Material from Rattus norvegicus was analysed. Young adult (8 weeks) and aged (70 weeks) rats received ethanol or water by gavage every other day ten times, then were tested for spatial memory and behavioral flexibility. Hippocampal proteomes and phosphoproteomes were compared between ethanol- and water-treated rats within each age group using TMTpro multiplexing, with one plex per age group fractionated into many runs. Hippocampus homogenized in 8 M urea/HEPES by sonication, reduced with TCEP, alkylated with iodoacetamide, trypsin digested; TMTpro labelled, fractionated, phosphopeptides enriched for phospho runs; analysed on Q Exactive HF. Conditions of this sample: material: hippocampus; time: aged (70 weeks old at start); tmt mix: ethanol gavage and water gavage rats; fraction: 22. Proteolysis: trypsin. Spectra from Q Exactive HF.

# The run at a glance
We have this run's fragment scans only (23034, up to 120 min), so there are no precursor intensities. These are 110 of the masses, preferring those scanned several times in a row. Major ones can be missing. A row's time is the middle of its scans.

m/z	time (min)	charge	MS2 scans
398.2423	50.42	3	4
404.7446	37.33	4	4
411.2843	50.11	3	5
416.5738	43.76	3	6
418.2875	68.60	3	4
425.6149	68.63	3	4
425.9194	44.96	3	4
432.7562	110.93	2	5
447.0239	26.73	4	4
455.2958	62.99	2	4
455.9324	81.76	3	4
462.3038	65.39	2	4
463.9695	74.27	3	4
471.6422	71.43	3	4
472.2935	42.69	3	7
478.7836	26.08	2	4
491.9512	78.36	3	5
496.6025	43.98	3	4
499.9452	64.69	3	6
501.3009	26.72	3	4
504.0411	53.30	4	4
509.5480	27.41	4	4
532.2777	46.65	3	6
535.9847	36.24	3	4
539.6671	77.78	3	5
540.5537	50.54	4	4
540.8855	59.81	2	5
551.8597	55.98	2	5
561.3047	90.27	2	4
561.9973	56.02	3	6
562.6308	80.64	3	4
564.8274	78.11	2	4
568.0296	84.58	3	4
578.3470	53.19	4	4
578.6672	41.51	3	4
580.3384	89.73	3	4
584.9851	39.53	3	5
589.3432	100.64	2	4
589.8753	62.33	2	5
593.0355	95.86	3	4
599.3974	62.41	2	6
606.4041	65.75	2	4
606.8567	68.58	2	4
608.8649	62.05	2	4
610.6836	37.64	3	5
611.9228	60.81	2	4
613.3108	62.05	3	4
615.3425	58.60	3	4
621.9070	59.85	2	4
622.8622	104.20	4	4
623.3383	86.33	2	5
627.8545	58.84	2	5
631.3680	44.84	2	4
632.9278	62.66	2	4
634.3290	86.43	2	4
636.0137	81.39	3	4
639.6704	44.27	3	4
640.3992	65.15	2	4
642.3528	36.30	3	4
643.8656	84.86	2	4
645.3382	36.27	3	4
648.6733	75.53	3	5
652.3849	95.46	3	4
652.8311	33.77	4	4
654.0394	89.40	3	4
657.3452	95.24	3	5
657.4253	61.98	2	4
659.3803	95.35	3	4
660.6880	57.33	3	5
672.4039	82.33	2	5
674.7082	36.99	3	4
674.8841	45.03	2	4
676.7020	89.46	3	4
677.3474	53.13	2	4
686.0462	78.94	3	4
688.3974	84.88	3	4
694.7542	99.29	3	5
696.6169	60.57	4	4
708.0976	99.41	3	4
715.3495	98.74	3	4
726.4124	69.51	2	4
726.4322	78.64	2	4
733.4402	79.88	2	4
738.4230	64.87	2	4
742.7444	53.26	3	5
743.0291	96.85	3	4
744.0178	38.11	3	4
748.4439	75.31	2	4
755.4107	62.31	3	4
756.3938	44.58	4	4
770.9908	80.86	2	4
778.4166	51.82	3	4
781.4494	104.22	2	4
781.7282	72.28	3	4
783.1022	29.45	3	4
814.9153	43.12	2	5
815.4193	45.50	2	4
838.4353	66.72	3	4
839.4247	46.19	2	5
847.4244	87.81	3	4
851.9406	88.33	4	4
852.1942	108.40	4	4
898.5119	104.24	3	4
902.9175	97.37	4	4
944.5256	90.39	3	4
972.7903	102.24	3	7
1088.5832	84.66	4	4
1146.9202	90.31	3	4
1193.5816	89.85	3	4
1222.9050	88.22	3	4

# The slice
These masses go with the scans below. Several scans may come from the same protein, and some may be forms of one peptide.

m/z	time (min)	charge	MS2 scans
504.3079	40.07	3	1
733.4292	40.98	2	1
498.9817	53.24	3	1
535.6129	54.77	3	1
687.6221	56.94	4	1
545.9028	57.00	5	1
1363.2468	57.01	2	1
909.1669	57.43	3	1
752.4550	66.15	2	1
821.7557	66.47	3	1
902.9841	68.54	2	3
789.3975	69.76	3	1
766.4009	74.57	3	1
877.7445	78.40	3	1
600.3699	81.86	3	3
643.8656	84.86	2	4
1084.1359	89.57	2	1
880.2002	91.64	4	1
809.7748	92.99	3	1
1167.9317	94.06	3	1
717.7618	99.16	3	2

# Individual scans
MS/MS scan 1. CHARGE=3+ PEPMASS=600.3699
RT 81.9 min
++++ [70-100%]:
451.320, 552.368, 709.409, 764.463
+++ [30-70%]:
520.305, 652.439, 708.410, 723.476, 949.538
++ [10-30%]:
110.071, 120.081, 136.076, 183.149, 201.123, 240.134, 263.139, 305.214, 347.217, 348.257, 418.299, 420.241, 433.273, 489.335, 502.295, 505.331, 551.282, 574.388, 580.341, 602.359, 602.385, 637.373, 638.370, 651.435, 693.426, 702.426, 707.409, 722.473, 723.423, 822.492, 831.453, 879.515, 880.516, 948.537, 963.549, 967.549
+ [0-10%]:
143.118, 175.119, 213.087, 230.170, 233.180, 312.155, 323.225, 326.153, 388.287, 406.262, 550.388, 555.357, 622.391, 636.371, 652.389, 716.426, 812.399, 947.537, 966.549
Assignment: [+304.2071]-TVMALGSLAVTK[+304.2071] (confident)
From: Transgelin (Tagln, P31232)
What each peak is: tag ion (305.214), b1 (406.262), y1 (451.320), b2 (505.331), y2 (552.368), b3 (636.371), y3 (651.435), b4 (707.409), y4 (722.473)

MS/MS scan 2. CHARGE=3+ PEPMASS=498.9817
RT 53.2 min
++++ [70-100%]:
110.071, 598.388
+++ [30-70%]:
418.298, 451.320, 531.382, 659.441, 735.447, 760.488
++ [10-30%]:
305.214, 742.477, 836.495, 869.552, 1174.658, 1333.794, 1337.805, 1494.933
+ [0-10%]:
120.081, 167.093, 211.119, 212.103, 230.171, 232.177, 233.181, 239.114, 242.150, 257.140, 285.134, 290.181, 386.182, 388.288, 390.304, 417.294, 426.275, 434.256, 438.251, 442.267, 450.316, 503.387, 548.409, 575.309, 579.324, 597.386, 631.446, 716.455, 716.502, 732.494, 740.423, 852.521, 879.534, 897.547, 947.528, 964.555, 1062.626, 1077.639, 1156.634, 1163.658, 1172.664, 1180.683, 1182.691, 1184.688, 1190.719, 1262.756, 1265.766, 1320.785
Assignment: [+304.2071]-LLQTHFK[+304.2071] (confident)
From: SEC23-interacting protein (Sec23ip, A6IA18)
What each peak is: imm. H (110.071), imm. F (120.081), internal TH-CO (211.119), internal TH (239.114), internal LQ (242.150), internal HF-CO (257.140), internal HF (285.134), tag ion (305.214), internal THF (386.182), a1 (390.304), b1 (418.298), y1 (451.320), a2 (503.387), b2 (531.382), y2 (598.388), a3 (631.446), b3 (659.441), a4 (732.494), y3 (735.447), b4-H2O (742.477), b4 (760.488), y4 (836.495), a5 (869.552), b5-H2O (879.534), b5 (897.547), y5-NH3 (947.528), y5 (964.555), y6 (1077.639), p (1494.933)

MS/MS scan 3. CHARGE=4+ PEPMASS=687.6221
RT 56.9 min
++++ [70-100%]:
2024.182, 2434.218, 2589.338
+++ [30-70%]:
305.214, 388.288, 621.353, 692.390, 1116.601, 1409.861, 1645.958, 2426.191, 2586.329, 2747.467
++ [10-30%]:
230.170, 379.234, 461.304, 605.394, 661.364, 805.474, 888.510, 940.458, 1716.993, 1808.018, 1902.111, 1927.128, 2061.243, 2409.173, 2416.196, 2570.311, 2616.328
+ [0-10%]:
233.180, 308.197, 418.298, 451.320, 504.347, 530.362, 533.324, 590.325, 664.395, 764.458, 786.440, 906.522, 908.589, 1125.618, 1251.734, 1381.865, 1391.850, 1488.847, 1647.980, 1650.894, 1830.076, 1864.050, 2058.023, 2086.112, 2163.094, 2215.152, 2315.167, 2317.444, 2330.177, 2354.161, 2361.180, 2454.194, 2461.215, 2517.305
Assignment: [+304.2071]-IDEYDYSK[+304.2071]PIEGQQK[+304.2071] with a sodium ion in place of a proton (+21.982 Da) (unlocalised) (possible)
From: Succinate dehydrogenase [ubiquinone] flavoprotein subunit, mitochondrial (Sdha, Q920L2), if the peptide is right
What each peak is: tag ion (305.214), b1 (418.298), y1 (451.320), b2 (533.324), y4 (764.458), b5 (940.458), y7 (1125.618), y10 (1808.018), y12 (2086.112), y13 (2215.152), y14 (2330.177), p (2747.467)

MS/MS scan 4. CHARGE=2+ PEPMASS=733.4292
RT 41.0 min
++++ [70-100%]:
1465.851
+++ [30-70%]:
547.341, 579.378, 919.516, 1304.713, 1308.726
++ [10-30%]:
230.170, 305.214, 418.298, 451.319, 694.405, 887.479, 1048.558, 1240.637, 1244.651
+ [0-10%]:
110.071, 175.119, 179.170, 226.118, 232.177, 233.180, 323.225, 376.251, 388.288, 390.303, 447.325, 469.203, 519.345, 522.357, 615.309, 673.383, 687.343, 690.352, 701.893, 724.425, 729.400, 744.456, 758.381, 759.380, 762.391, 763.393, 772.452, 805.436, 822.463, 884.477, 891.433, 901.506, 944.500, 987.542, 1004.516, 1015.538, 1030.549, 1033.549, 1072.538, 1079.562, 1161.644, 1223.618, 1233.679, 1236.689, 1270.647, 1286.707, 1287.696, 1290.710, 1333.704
Assignment: [+304.2071]-LEPQDGAK[+304.2071] (confident)
From: Endoplasmic reticulum metallopeptidase 1 (Ermp1, Q6UPR8)
What each peak is: internal PQ (226.118), tag ion (305.214), a1 (390.303), b1 (418.298), y1 (451.319), internal PQDGA (469.203), a2 (519.345), y2 (522.357), b2 (547.341), y3 (579.378), y4 (694.405), p-H2O++ (724.425), a4 (744.456), b4 (772.452), y5-NH3 (805.436), y5 (822.463), b5 (887.479), y6-H2O (901.506), y6 (919.516), b6 (944.500), a7 (987.542), b7 (1015.538), y7-H2O (1030.549), y7 (1048.558), p (1465.851)

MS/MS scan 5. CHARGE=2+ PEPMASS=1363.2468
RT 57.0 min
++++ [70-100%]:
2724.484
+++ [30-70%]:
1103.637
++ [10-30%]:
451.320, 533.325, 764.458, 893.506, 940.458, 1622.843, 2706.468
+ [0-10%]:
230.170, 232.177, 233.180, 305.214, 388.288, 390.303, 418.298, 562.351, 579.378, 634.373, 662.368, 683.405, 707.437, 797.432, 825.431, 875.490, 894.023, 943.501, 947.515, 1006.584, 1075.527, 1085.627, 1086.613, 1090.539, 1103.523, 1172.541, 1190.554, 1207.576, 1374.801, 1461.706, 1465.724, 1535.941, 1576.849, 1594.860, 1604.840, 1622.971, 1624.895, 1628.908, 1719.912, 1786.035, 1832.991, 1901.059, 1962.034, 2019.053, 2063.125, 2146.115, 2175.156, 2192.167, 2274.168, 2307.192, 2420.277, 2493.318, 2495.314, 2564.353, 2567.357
Assignment: [+304.2071]-IDEYDYSK[+304.2071]PIEGQQK[+304.2071] (confident)
From: Succinate dehydrogenase [ubiquinone] flavoprotein subunit, mitochondrial (Sdha, Q920L2)
What each peak is: tag ion (305.214), a1 (390.303), b1 (418.298), y1 (451.320), b2 (533.325), y2-NH3 (562.351), y2 (579.378), a3 (634.373), b3 (662.368), internal YSK[+304.2071] (683.405), y3 (707.437), y4 (764.458), a4 (797.432), b4 (825.431), y5-H2O (875.490), y5 (893.506), b5 (940.458), y6 (1006.584), a6 (1075.527), y7-H2O (1085.627), y7-NH3 (1086.613), b6 (1103.523), y7 (1103.637), b7-H2O (1172.541), b7 (1190.554), y8 (1535.941), a8 (1594.860), b8-H2O (1604.840), b8 (1622.843), y9 (1622.971), b9 (1719.912), y10 (1786.035), b10 (1832.991), y11 (1901.059), b11 (1962.034), b12 (2019.053), y13-H2O (2175.156)

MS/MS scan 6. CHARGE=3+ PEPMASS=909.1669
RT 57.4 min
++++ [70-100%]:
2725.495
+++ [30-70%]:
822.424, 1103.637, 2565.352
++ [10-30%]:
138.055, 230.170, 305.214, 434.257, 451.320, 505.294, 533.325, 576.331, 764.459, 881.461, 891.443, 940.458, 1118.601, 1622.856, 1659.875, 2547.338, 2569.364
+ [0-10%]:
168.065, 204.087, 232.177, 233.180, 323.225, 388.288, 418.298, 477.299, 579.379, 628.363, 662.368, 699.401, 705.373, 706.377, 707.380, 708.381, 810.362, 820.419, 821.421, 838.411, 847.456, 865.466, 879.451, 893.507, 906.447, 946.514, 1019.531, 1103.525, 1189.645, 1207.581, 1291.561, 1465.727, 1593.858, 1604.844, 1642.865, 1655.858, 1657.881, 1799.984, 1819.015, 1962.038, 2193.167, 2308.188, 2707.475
Same neutral mass as scan 5, in a different charge state and at about the same time. Shared peaks include that scan's b6, b8, b11, y1, y2, y4, y5 and y7.
Assignment: [+304.2071]-IDEYDYSK[+304.2071]PIEGQQK[+304.2071] (confident)
From: Succinate dehydrogenase [ubiquinone] flavoprotein subunit, mitochondrial (Sdha, Q920L2)
What each peak is: tag ion (305.214), b1 (418.298), y1 (451.320), b2 (533.325), y2 (579.379), b3 (662.368), y4 (764.459), y5 (893.507), b5 (940.458), b6 (1103.525), y7 (1103.637), b8-H2O (1604.844), b8 (1622.856), b11 (1962.038), y13 (2193.167), y14 (2308.188), p (2725.495)

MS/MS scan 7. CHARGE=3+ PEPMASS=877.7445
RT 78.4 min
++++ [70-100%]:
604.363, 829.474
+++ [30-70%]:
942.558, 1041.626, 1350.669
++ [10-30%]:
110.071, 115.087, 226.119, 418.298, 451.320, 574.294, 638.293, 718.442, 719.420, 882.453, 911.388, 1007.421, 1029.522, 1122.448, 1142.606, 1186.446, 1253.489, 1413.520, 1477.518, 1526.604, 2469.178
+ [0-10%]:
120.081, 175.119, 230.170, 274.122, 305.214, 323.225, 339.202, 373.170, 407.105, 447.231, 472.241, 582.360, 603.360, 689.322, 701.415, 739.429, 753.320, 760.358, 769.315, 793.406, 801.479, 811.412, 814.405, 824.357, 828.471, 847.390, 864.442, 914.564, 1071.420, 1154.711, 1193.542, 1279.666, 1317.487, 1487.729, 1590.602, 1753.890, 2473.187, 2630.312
Assignment: [+304.2071]-IGEPQLVIC[+57.0215]MDC[+57.0215]SADTM[+15.9949]TNR (confident)
From: Adenylate kinase 5 (Ak5, A0A8I6GL77)
What each peak is: y1 (175.119), internal PQ (226.119), internal IC[+57.0215] (274.122), tag ion (305.214), internal PQL (339.202), internal C[+57.0215]MD (407.105), b1 (418.298), y5-CH4SO (574.294), b3 (604.363), y5 (638.293), y6-CH4SO (689.322), b4 (701.415), y6 (753.320), y7-CH4SO (760.358), a5 (801.479), y7 (824.357), b5 (829.474), y8-CH4SO (847.390), y8 (911.388), a6 (914.564), b6 (942.558), y9-CH4SO (1007.421), b7 (1041.626), y9 (1071.420), y10-CH4SO (1122.448), b8 (1154.711), y10 (1186.446), y11-CH4SO (1253.489), y11 (1317.487), y12-CH4SO (1413.520), y12 (1477.518), y13-CH4SO (1526.604), y13 (1590.602)
Apparently also in the isolation window: [+304.2071]-EEFTAFLHPEEFEHMK[+304.2071], charge 3, m/z 877.11; its peaks: y1 (451.320), y2 (582.360), y3 (719.420), b4 (811.412), b5 (882.453), b6 (1029.522), b7 (1142.606), b8 (1279.666), y8 (1350.669), y9 (1487.729)

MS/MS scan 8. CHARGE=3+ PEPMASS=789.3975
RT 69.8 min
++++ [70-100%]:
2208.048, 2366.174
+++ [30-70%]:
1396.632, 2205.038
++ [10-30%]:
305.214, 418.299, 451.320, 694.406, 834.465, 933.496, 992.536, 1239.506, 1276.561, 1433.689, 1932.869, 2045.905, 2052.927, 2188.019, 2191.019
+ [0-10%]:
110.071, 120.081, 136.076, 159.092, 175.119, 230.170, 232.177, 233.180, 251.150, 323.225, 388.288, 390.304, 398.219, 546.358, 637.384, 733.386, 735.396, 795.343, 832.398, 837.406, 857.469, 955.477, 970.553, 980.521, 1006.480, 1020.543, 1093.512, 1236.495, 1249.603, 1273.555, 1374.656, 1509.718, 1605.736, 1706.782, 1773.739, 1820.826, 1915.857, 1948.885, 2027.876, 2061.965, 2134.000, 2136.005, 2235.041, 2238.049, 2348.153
Assignment: [+304.2071]-IQNTGDYYDLYGGEK[+304.2071], carrying a sodium ion in place of a proton (+21.982 Da) at an undetermined site (probable)
From: Tyrosine-protein phosphatase non-receptor type 11 (Ptpn11, P41499)
What each peak is: imm. Y (136.076), tag ion (305.214), a1 (390.304), b1 (418.299), y1 (451.320), b2 (546.358), y3 (637.384), y4 (694.406), y5 (857.469), b6 (933.496), y6 (970.553), b9 (1396.632), y9 (1433.689), b10 (1509.718), y11 (1605.736), y12 (1706.782), y13 (1820.826), b14 (1915.857), y14 (1948.885), p (2366.174)

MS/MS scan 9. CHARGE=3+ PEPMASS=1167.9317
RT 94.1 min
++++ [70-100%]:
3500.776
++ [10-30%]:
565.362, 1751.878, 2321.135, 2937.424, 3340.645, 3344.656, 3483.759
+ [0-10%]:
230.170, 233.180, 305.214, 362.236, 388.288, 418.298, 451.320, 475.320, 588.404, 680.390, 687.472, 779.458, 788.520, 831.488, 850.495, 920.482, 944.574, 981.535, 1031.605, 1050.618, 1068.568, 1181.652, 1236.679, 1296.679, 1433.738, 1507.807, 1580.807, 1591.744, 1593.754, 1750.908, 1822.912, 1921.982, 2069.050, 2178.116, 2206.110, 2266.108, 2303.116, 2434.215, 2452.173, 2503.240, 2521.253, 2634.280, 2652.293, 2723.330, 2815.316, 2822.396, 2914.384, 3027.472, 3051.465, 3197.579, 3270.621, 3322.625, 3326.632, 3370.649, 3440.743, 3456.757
Assignment: [+304.2071]-GLIVTFDADRDEDAVFHDISMAVDNK[+304.2071] (confident)
From: Adenylate kinase 5 (Ak5, A0A8I6GL77)
What each peak is: tag ion (305.214), b1 (362.236), y1 (451.320), b2 (475.320), y2 (565.362), b3 (588.404), y3 (680.390), b4 (687.472), y4 (779.458), b5 (788.520), y5 (850.495), y6 (981.535), b7 (1050.618), y7 (1068.568), y8 (1181.652), b9 (1236.679), y9 (1296.679), y10 (1433.738), b11 (1507.807), y11 (1580.807), y13 (1750.908), b13 (1751.878), b14 (1822.912), b15 (1921.982), b16 (2069.050), a17 (2178.116), b17 (2206.110), y17 (2266.108), b18-H2O (2303.116), b18 (2321.135), b19 (2434.215), y19 (2452.173), b20-H2O (2503.240), b20 (2521.253), b21-H2O (2634.280), b21 (2652.293), b22 (2723.330), y22 (2815.316), b23 (2822.396), y23 (2914.384), b24 (2937.424), y24 (3027.472), b25 (3051.465)

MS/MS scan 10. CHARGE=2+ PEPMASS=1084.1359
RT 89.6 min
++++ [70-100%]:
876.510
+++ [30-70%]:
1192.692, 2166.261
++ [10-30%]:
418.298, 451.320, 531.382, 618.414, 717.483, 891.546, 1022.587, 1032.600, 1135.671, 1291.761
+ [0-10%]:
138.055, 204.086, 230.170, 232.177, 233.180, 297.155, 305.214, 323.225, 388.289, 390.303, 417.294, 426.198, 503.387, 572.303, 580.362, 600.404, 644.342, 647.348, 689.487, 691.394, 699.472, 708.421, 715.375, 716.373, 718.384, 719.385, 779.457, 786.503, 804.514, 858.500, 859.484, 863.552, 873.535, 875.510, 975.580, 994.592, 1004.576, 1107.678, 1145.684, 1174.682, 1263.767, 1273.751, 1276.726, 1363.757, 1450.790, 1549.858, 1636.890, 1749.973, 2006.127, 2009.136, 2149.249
Assignment: [+304.2071]-IISVSSMLGVPAQEK[+304.2071] (confident)
From: Thiamine-triphosphatase (Thtpa, Q8CGV7)
What each peak is: internal PAQ (297.155), tag ion (305.214), a1 (390.303), b1 (418.298), internal PAQE (426.198), y1 (451.320), a2 (503.387), b2 (531.382), y2 (580.362), b3-H2O (600.404), b3 (618.414), a4 (689.487), y3-NH3 (691.394), b4-H2O (699.472), y3 (708.421), b4 (717.483), y4 (779.457), b5-H2O (786.503), b5 (804.514), y5-H2O (858.500), y5-NH3 (859.484), a6 (863.552), b6-H2O (873.535), y5 (876.510), b6 (891.546), y6 (975.580), a7 (994.592), b7-H2O (1004.576), b7 (1022.587), y7 (1032.600), a8 (1107.678), b8 (1135.671), y8 (1145.684), b9-H2O (1174.682), b9 (1192.692), a10 (1263.767), b10-H2O (1273.751), y9 (1276.726), b10 (1291.761), y10 (1363.757), y11 (1450.790), y12 (1549.858), y13 (1636.890), y14 (1749.973)

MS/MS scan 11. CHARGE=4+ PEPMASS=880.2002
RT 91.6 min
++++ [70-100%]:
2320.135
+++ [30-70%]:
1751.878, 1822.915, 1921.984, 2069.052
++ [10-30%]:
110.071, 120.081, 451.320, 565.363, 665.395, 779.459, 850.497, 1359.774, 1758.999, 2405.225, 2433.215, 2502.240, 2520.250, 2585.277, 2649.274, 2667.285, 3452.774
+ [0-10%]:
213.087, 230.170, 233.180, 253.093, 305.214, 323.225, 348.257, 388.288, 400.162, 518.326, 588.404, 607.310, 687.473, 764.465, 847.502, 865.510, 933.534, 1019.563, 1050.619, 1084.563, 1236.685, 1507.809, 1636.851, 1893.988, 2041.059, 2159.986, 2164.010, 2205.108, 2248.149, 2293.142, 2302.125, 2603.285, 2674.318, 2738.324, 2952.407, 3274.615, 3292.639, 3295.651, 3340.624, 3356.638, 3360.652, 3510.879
Relative to scan 9, the neutral mass is about 16.00 Da heavier. Shared peaks include that scan's b13, b14, b15, b16, y1, y2, y4 and y5. Moved by the same mass: scan 9's y7 to 1084.563.
Assignment: [+304.2071]-GLIVTFDADRDEDAVFHDISM[+15.9949]AVDNK[+304.2071] (confident)
From: Adenylate kinase 5 (Ak5, A0A8I6GL77)
What each peak is: imm. H (110.071), imm. F (120.081), internal HD (253.093), tag ion (305.214), internal FHD (400.162), y1 (451.320), y2 (565.363), b3 (588.404), b4 (687.473), y4 (779.459), y5 (850.497), y6-CH4SO (933.534), b7 (1050.619), y7 (1084.563), b9 (1236.685), b11 (1507.809), b12 (1636.851), b13 (1751.878), b14 (1822.915), a15 (1893.988), b15 (1921.984), a16 (2041.059), b16 (2069.052)

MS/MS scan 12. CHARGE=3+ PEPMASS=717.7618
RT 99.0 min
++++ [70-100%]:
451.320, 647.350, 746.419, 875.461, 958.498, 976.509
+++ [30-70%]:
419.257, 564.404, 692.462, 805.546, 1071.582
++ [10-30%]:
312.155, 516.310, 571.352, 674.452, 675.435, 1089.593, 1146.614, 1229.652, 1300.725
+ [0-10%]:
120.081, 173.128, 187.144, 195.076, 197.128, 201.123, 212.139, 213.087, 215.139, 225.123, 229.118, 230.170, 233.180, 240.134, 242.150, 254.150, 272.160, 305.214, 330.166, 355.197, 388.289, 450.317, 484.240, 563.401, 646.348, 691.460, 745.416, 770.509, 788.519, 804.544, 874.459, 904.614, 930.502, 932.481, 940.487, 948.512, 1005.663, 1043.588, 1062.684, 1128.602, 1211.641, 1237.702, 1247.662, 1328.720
Assignment: [+304.2071]-NPMVETLGTVLQLK[+304.2071] (confident)
From: Tyrosine-protein phosphatase non-receptor type 11 (Ptpn11, P41499)
What each peak is: internal TV-CO (173.128), internal TL-CO (187.144), internal TL-H2O (197.128), internal TV (201.123), internal TL (215.139), internal VE (229.118), internal LQ (242.150), internal TLG-H2O (254.150), internal TLG (272.160), tag ion (305.214), internal VET-H2O (312.155), internal VET (330.166), b1 (419.257), y1 (451.320), b2 (516.310), y2 (564.404), b3 (647.350), y3-H2O (674.452), y3-NH3 (675.435), y3 (692.462), b4 (746.419), y4-NH3 (788.519), y4 (805.546), b5 (875.461), y5 (904.614), a6 (948.512), b6-H2O (958.498), b6 (976.509), y6 (1005.663), y7 (1062.684), b7-H2O (1071.582), b7 (1089.593), b8-H2O (1128.602), b8 (1146.614), b9-H2O (1229.652), b9 (1247.662), b10-H2O (1328.720)

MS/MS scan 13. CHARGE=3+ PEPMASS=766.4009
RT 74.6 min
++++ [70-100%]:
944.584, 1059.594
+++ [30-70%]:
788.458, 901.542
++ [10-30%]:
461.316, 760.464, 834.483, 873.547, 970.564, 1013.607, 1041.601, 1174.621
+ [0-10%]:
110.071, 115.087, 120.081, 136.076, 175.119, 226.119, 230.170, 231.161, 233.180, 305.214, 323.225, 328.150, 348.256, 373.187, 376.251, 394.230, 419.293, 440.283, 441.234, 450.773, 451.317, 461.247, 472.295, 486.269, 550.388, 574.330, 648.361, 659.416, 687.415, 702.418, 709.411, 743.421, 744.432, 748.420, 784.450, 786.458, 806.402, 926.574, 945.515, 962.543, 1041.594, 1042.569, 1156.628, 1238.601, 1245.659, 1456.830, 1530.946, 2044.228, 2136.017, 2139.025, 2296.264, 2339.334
Assignment: [+304.2071]-RPTEIC[+47.9847]ADPQFIIGGATR (probable)
From: Calpain-2 catalytic subunit (Capn2, Q07009)
What each peak is: imm. F (120.081), y1 (175.119), internal PQ (226.119), b1++ (231.161), tag ion (305.214), internal PTE (328.150), internal PQF (373.187), internal PTEI (441.234), y5 (461.247), b1 (461.316), internal PQFI (486.269), y6 (574.330), b3 (659.416), y7 (687.415), a4 (760.464), b4 (788.458), y8 (834.483), a5 (873.547), b5 (901.542), y9-NH3 (945.515), y9 (962.543), y10-NH3 (1042.569), y10 (1059.594), y11 (1174.621), b8 (1238.601), y12 (1245.659)

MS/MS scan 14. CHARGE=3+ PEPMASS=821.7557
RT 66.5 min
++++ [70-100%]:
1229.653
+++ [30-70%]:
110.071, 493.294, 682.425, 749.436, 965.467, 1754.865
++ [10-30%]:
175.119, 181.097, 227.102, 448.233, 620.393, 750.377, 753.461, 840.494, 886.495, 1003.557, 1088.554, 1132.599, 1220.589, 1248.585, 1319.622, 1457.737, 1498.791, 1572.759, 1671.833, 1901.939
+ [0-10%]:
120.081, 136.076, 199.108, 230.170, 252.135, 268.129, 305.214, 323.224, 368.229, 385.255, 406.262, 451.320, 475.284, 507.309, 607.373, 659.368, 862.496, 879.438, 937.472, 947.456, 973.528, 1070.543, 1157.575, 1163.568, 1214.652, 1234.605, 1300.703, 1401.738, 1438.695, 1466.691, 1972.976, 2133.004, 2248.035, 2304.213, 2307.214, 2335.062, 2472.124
Assignment: [+304.2071]-TSPC[+57.0215]QSPTAPEYSAPSLPIR (confident)
From: Synaptojanin-1 (Synj1, Q62910)
What each peak is: imm. Y (136.076), y1 (175.119), internal PT-H2O (181.097), internal PT (199.108), internal PE (227.102), tag ion (305.214), y3-NH3 (368.229), y3 (385.255), b1 (406.262), b2-H2O (475.284), b2 (493.294), y6 (682.425), b4 (750.377), y7 (753.461), y8 (840.494), a6 (937.472), b6-H2O (947.456), b6 (965.467), y9 (1003.557), y10 (1132.599), b8 (1163.568), y11 (1229.653), b9 (1234.605), y13 (1401.738), y14 (1498.791)

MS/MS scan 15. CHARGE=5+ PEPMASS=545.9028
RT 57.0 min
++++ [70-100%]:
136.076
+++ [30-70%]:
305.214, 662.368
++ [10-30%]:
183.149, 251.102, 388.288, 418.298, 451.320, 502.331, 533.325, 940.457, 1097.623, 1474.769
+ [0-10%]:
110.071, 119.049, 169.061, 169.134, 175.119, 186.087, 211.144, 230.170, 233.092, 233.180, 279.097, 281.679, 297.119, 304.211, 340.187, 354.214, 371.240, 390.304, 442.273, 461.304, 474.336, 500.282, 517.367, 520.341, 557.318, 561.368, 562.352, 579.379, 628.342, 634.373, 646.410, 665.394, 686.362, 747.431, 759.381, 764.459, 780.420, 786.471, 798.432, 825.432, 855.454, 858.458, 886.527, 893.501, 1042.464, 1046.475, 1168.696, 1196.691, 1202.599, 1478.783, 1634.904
The same neutral mass as scan 6, in a different charge state and at about the same time. Shared peaks include that scan's b1, b2, b3, b5, y1, y2, y4 and y5.
Assignment: [+304.2071]-IDEYDYSK[+304.2071]PIEGQQK[+304.2071] (confident)
From: Succinate dehydrogenase [ubiquinone] flavoprotein subunit, mitochondrial (Sdha, Q920L2)
What each peak is: imm. Y (136.076), internal PI-CO (183.149), internal GQ (186.087), internal PI (211.144), internal YS-H2O (233.092), internal YS (251.102), internal YD (279.097), y2-NH3++ (281.679), tag ion (305.214), internal PIE (340.187), a1 (390.304), b1 (418.298), y1 (451.320), internal SK[+304.2071]-H2O (502.331), internal SK[+304.2071] (520.341), b2 (533.325), y2-H2O (561.368), y2-NH3 (562.352), y2 (579.379), a3 (634.373), b3 (662.368), y4-NH3 (747.431), y4 (764.459), internal DYSK[+304.2071] (798.432), b4 (825.432), y5 (893.501), b5 (940.457)

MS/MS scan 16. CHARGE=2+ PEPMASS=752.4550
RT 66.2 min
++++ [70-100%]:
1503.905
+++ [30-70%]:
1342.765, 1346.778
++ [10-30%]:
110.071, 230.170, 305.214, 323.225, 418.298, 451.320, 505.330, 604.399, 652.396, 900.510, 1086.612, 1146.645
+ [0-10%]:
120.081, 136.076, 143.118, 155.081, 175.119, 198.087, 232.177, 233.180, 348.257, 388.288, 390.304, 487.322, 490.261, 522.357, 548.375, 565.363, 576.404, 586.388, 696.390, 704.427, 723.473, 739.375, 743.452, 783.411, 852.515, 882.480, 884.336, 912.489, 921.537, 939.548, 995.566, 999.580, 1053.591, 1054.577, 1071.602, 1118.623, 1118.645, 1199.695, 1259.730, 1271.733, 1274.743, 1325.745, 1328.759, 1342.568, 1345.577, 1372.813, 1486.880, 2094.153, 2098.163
Assignment: [+304.2071]-LSVFTSNK[+304.2071] (confident)
From: Vacuolar protein sorting 13 homolog D (Vps13d, A0A8I6GHP9)
What each peak is: imm. F (120.081), tag ion (305.214), a1 (390.304), b1 (418.298), y1 (451.320), b2-H2O (487.322), b2 (505.330), y2 (565.363), a3 (576.404), b3-H2O (586.388), b3 (604.399), y3 (652.396), p-H2O++ (743.452), b5 (852.515), y5 (900.510), b6-H2O (921.537), b6 (939.548), y6 (999.580), b7 (1053.591), y7 (1086.612), p (1503.905)

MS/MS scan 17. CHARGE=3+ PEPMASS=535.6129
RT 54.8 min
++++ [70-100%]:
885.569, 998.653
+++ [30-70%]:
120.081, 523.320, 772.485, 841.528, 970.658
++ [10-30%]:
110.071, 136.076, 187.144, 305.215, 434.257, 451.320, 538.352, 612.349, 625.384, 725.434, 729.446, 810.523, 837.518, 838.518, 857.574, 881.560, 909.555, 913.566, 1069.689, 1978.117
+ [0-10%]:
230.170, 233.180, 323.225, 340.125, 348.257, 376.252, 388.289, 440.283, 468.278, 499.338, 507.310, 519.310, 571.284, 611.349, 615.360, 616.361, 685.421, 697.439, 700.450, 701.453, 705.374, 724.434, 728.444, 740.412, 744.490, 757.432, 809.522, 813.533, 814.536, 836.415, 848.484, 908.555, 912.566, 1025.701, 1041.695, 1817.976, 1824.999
Assignment: TIQNNFFDSSK[+304.2071] (probable)
From: Synaptojanin-1 (Synj1, Q62910)
What each peak is: imm. F (120.081), a2 (187.144), tag ion (305.215), y1 (451.320), y2 (538.352), b5 (571.284), y3 (625.384), y4 (740.412)

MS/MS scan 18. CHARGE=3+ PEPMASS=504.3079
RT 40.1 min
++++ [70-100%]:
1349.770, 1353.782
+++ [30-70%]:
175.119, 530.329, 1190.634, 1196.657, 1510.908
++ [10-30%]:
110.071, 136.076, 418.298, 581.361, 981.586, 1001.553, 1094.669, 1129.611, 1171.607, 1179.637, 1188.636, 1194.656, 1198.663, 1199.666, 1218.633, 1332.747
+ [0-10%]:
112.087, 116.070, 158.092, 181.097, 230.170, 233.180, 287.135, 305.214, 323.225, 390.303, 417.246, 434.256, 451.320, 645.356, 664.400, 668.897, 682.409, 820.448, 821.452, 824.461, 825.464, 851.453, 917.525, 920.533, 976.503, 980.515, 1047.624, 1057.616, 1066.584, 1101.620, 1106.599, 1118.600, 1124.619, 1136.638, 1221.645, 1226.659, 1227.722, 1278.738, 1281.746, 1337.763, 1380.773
Assignment: [+304.2071]-EK[+304.2071]DLLER (probable)
From: Kazrin (Kazn, Q5FWS6)
What each peak is: imm. R-NH3 (112.087), y1-NH3 (158.092), y1 (175.119), y2-NH3 (287.135), tag ion (305.214), y3 (417.246), b1 (434.256), y4 (530.329), y5 (645.356), b6++ (668.897), b3 (981.586), b4 (1094.669), p (1510.908)

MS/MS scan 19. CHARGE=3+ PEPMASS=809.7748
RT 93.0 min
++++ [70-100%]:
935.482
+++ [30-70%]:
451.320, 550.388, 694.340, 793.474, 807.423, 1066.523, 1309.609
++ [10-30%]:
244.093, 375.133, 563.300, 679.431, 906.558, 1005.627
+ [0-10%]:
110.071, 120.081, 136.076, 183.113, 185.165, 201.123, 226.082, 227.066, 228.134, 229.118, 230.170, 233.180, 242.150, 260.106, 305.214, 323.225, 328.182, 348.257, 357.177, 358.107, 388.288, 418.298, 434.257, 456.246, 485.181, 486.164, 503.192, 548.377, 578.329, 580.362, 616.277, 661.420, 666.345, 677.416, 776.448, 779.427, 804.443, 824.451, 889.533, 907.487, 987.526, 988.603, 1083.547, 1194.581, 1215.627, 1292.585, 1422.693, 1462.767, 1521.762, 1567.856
Assignment: [+304.2071]-EEMLQMQDIVLNEVK[+304.2071] (confident)
From: DNA polymerase beta (Polb, P06766)
What each peak is: internal DI-CO (201.123), internal LN (228.134), internal DI (229.118), internal LQ (242.150), internal QD (244.093), internal QM (260.106), tag ion (305.214), internal QDI (357.177), internal MQD (375.133), b1 (434.257), y1 (451.320), internal QDIV (456.246), internal QMQD (503.192), y2 (550.388), b2 (563.300), y3-H2O (661.420), a3 (666.345), y3 (679.431), b3 (694.340), y4-NH3 (776.448), a4 (779.427), y4 (793.474), b4 (807.423), y5-NH3 (889.533), y5 (906.558), a5 (907.487), b5 (935.482), y6-NH3 (988.603), y6 (1005.627), b6 (1066.523), b7 (1194.581), b8-NH3 (1292.585), b8 (1309.609), b9 (1422.693), b10 (1521.762)

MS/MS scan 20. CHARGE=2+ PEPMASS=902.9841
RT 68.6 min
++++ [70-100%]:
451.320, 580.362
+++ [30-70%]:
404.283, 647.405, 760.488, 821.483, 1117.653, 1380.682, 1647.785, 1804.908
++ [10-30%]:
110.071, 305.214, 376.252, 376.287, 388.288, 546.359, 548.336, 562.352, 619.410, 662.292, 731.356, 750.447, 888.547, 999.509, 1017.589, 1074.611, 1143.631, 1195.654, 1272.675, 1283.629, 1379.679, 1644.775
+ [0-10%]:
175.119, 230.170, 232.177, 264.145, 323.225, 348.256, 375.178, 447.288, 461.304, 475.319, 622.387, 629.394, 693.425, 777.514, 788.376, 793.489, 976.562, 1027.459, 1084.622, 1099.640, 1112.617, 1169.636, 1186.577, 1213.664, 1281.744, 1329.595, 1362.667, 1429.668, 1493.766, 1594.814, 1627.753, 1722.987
Assignment: [+304.2071]-VGSVLQEGC[+47.9847]EK[+304.2071] (probable)
From: Succinate dehydrogenase [ubiquinone] flavoprotein subunit, mitochondrial (Sdha, Q920L2)
What each peak is: tag ion (305.214), a1 (376.287), b1 (404.283), y1 (451.320), b2 (461.304), b3 (548.336), y2-H2O (562.352), y2 (580.362), a4 (619.410), b4-H2O (629.394), b4 (647.405), y3 (731.356), b5 (760.488), y4 (788.376), b6 (888.547), b7 (1017.589), y6-H2O (1027.459), b8 (1074.611)

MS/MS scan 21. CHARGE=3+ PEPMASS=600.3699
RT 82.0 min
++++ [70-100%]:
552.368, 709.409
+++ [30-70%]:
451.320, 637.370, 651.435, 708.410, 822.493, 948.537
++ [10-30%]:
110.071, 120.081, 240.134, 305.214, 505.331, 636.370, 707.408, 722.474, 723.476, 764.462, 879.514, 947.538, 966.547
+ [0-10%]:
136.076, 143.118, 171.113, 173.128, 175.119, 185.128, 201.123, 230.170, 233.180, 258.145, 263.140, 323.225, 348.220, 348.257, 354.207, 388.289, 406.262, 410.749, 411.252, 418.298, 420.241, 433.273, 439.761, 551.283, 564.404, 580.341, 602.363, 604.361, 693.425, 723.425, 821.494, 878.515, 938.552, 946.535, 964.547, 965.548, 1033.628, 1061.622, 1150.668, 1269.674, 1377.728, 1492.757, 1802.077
The same precursor as scan 1 and at about the same time. The peaks in common include that scan's b1, b2, b3, b4, y1, y2, y3 and y4.
Assignment: [+304.2071]-TVMALGSLAVTK[+304.2071] (confident)
From: Transgelin (Tagln, P31232)
What each peak is: internal LGS-H2O (240.134), internal LGS (258.145), tag ion (305.214), b1 (406.262), y1 (451.320), b2 (505.331), y2 (552.368), b3 (636.370), y3 (651.435), b4 (707.408), y4 (722.474), b7-H2O (946.535), b7 (964.547)

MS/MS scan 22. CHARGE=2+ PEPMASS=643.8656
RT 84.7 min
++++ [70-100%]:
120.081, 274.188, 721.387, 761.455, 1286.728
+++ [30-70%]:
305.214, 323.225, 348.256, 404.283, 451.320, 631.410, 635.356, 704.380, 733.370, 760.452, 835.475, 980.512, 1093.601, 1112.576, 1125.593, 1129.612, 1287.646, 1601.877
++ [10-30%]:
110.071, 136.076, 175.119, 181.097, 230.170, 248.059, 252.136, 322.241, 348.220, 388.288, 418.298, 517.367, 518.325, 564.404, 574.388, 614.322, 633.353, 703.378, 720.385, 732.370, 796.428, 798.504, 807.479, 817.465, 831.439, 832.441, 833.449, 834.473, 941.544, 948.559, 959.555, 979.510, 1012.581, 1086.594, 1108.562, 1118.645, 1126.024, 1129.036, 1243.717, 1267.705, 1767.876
Assignment: no confident match

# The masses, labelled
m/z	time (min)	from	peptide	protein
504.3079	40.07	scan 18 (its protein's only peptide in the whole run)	[+304.2071]-EK[+304.2071]DLLER	Kazn (rests on one peptide)
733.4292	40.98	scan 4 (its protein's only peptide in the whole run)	[+304.2071]-LEPQDGAK[+304.2071]	Ermp1 (rests on one peptide)
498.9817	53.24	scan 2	[+304.2071]-LLQTHFK[+304.2071]	Sec23ip
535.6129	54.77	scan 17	TIQNNFFDSSK[+304.2071]	Synj1
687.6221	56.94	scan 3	[+304.2071]-IDEYDYSK[+304.2071]PIEGQQK[+304.2071], carrying a sodium ion in place of a proton (+21.982 Da) at an undetermined site (only a guess)	Sdha, if the peptide is right
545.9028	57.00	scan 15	[+304.2071]-IDEYDYSK[+304.2071]PIEGQQK[+304.2071]	Sdha
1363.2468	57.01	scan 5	[+304.2071]-IDEYDYSK[+304.2071]PIEGQQK[+304.2071]	Sdha
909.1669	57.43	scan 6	[+304.2071]-IDEYDYSK[+304.2071]PIEGQQK[+304.2071]	Sdha
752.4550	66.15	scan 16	[+304.2071]-LSVFTSNK[+304.2071]	Vps13d
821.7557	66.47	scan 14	[+304.2071]-TSPC[+57.0215]QSPTAPEYSAPSLPIR	Synj1
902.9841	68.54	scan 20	[+304.2071]-VGSVLQEGC[+47.9847]EK[+304.2071]	Sdha
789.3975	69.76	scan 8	[+304.2071]-IQNTGDYYDLYGGEK[+304.2071] with a sodium ion in place of a proton (+21.982 Da); the site is not settled	Ptpn11
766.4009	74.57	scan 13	[+304.2071]-RPTEIC[+47.9847]ADPQFIIGGATR	Capn2
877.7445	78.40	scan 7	[+304.2071]-IGEPQLVIC[+57.0215]MDC[+57.0215]SADTM[+15.9949]TNR	Ak5
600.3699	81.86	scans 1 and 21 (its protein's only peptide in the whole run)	[+304.2071]-TVMALGSLAVTK[+304.2071]	Tagln (rests on one peptide)
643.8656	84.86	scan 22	unlabelled	-
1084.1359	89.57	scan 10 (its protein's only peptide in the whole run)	[+304.2071]-IISVSSMLGVPAQEK[+304.2071]	Thtpa (rests on one peptide)
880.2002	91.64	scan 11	[+304.2071]-GLIVTFDADRDEDAVFHDISM[+15.9949]AVDNK[+304.2071]	Ak5
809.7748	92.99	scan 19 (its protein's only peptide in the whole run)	[+304.2071]-EEMLQMQDIVLNEVK[+304.2071]	Polb (rests on one peptide)
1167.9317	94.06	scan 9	[+304.2071]-GLIVTFDADRDEDAVFHDISMAVDNK[+304.2071]	Ak5
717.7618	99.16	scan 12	[+304.2071]-NPMVETLGTVLQLK[+304.2071]	Ptpn11

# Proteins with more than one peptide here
- Scans 5, 6, 15 and 20: 2 peptides of Succinate dehydrogenase [ubiquinone] flavoprotein subunit, mitochondrial (Sdha, Q920L2). These scans cover residues 520-530 and 593-607 of its 656 residues. Scan 3 may belong here too.
- Scans 7, 9 and 11: 2 peptides of Adenylate kinase 5 (Ak5, A0A8I6GL77). These scans cover residues 349-374 and 533-552 of its 618 residues.
- Scans 8 and 12: 2 peptides of Tyrosine-protein phosphatase non-receptor type 11 (Ptpn11, P41499). These scans cover residues 56-70 and 200-213 of its 593 residues.
- Scans 14 and 17: 2 peptides of Synaptojanin-1 (Synj1, Q62910). These scans cover residues 462-472 and 1048-1067 of its 1574 residues.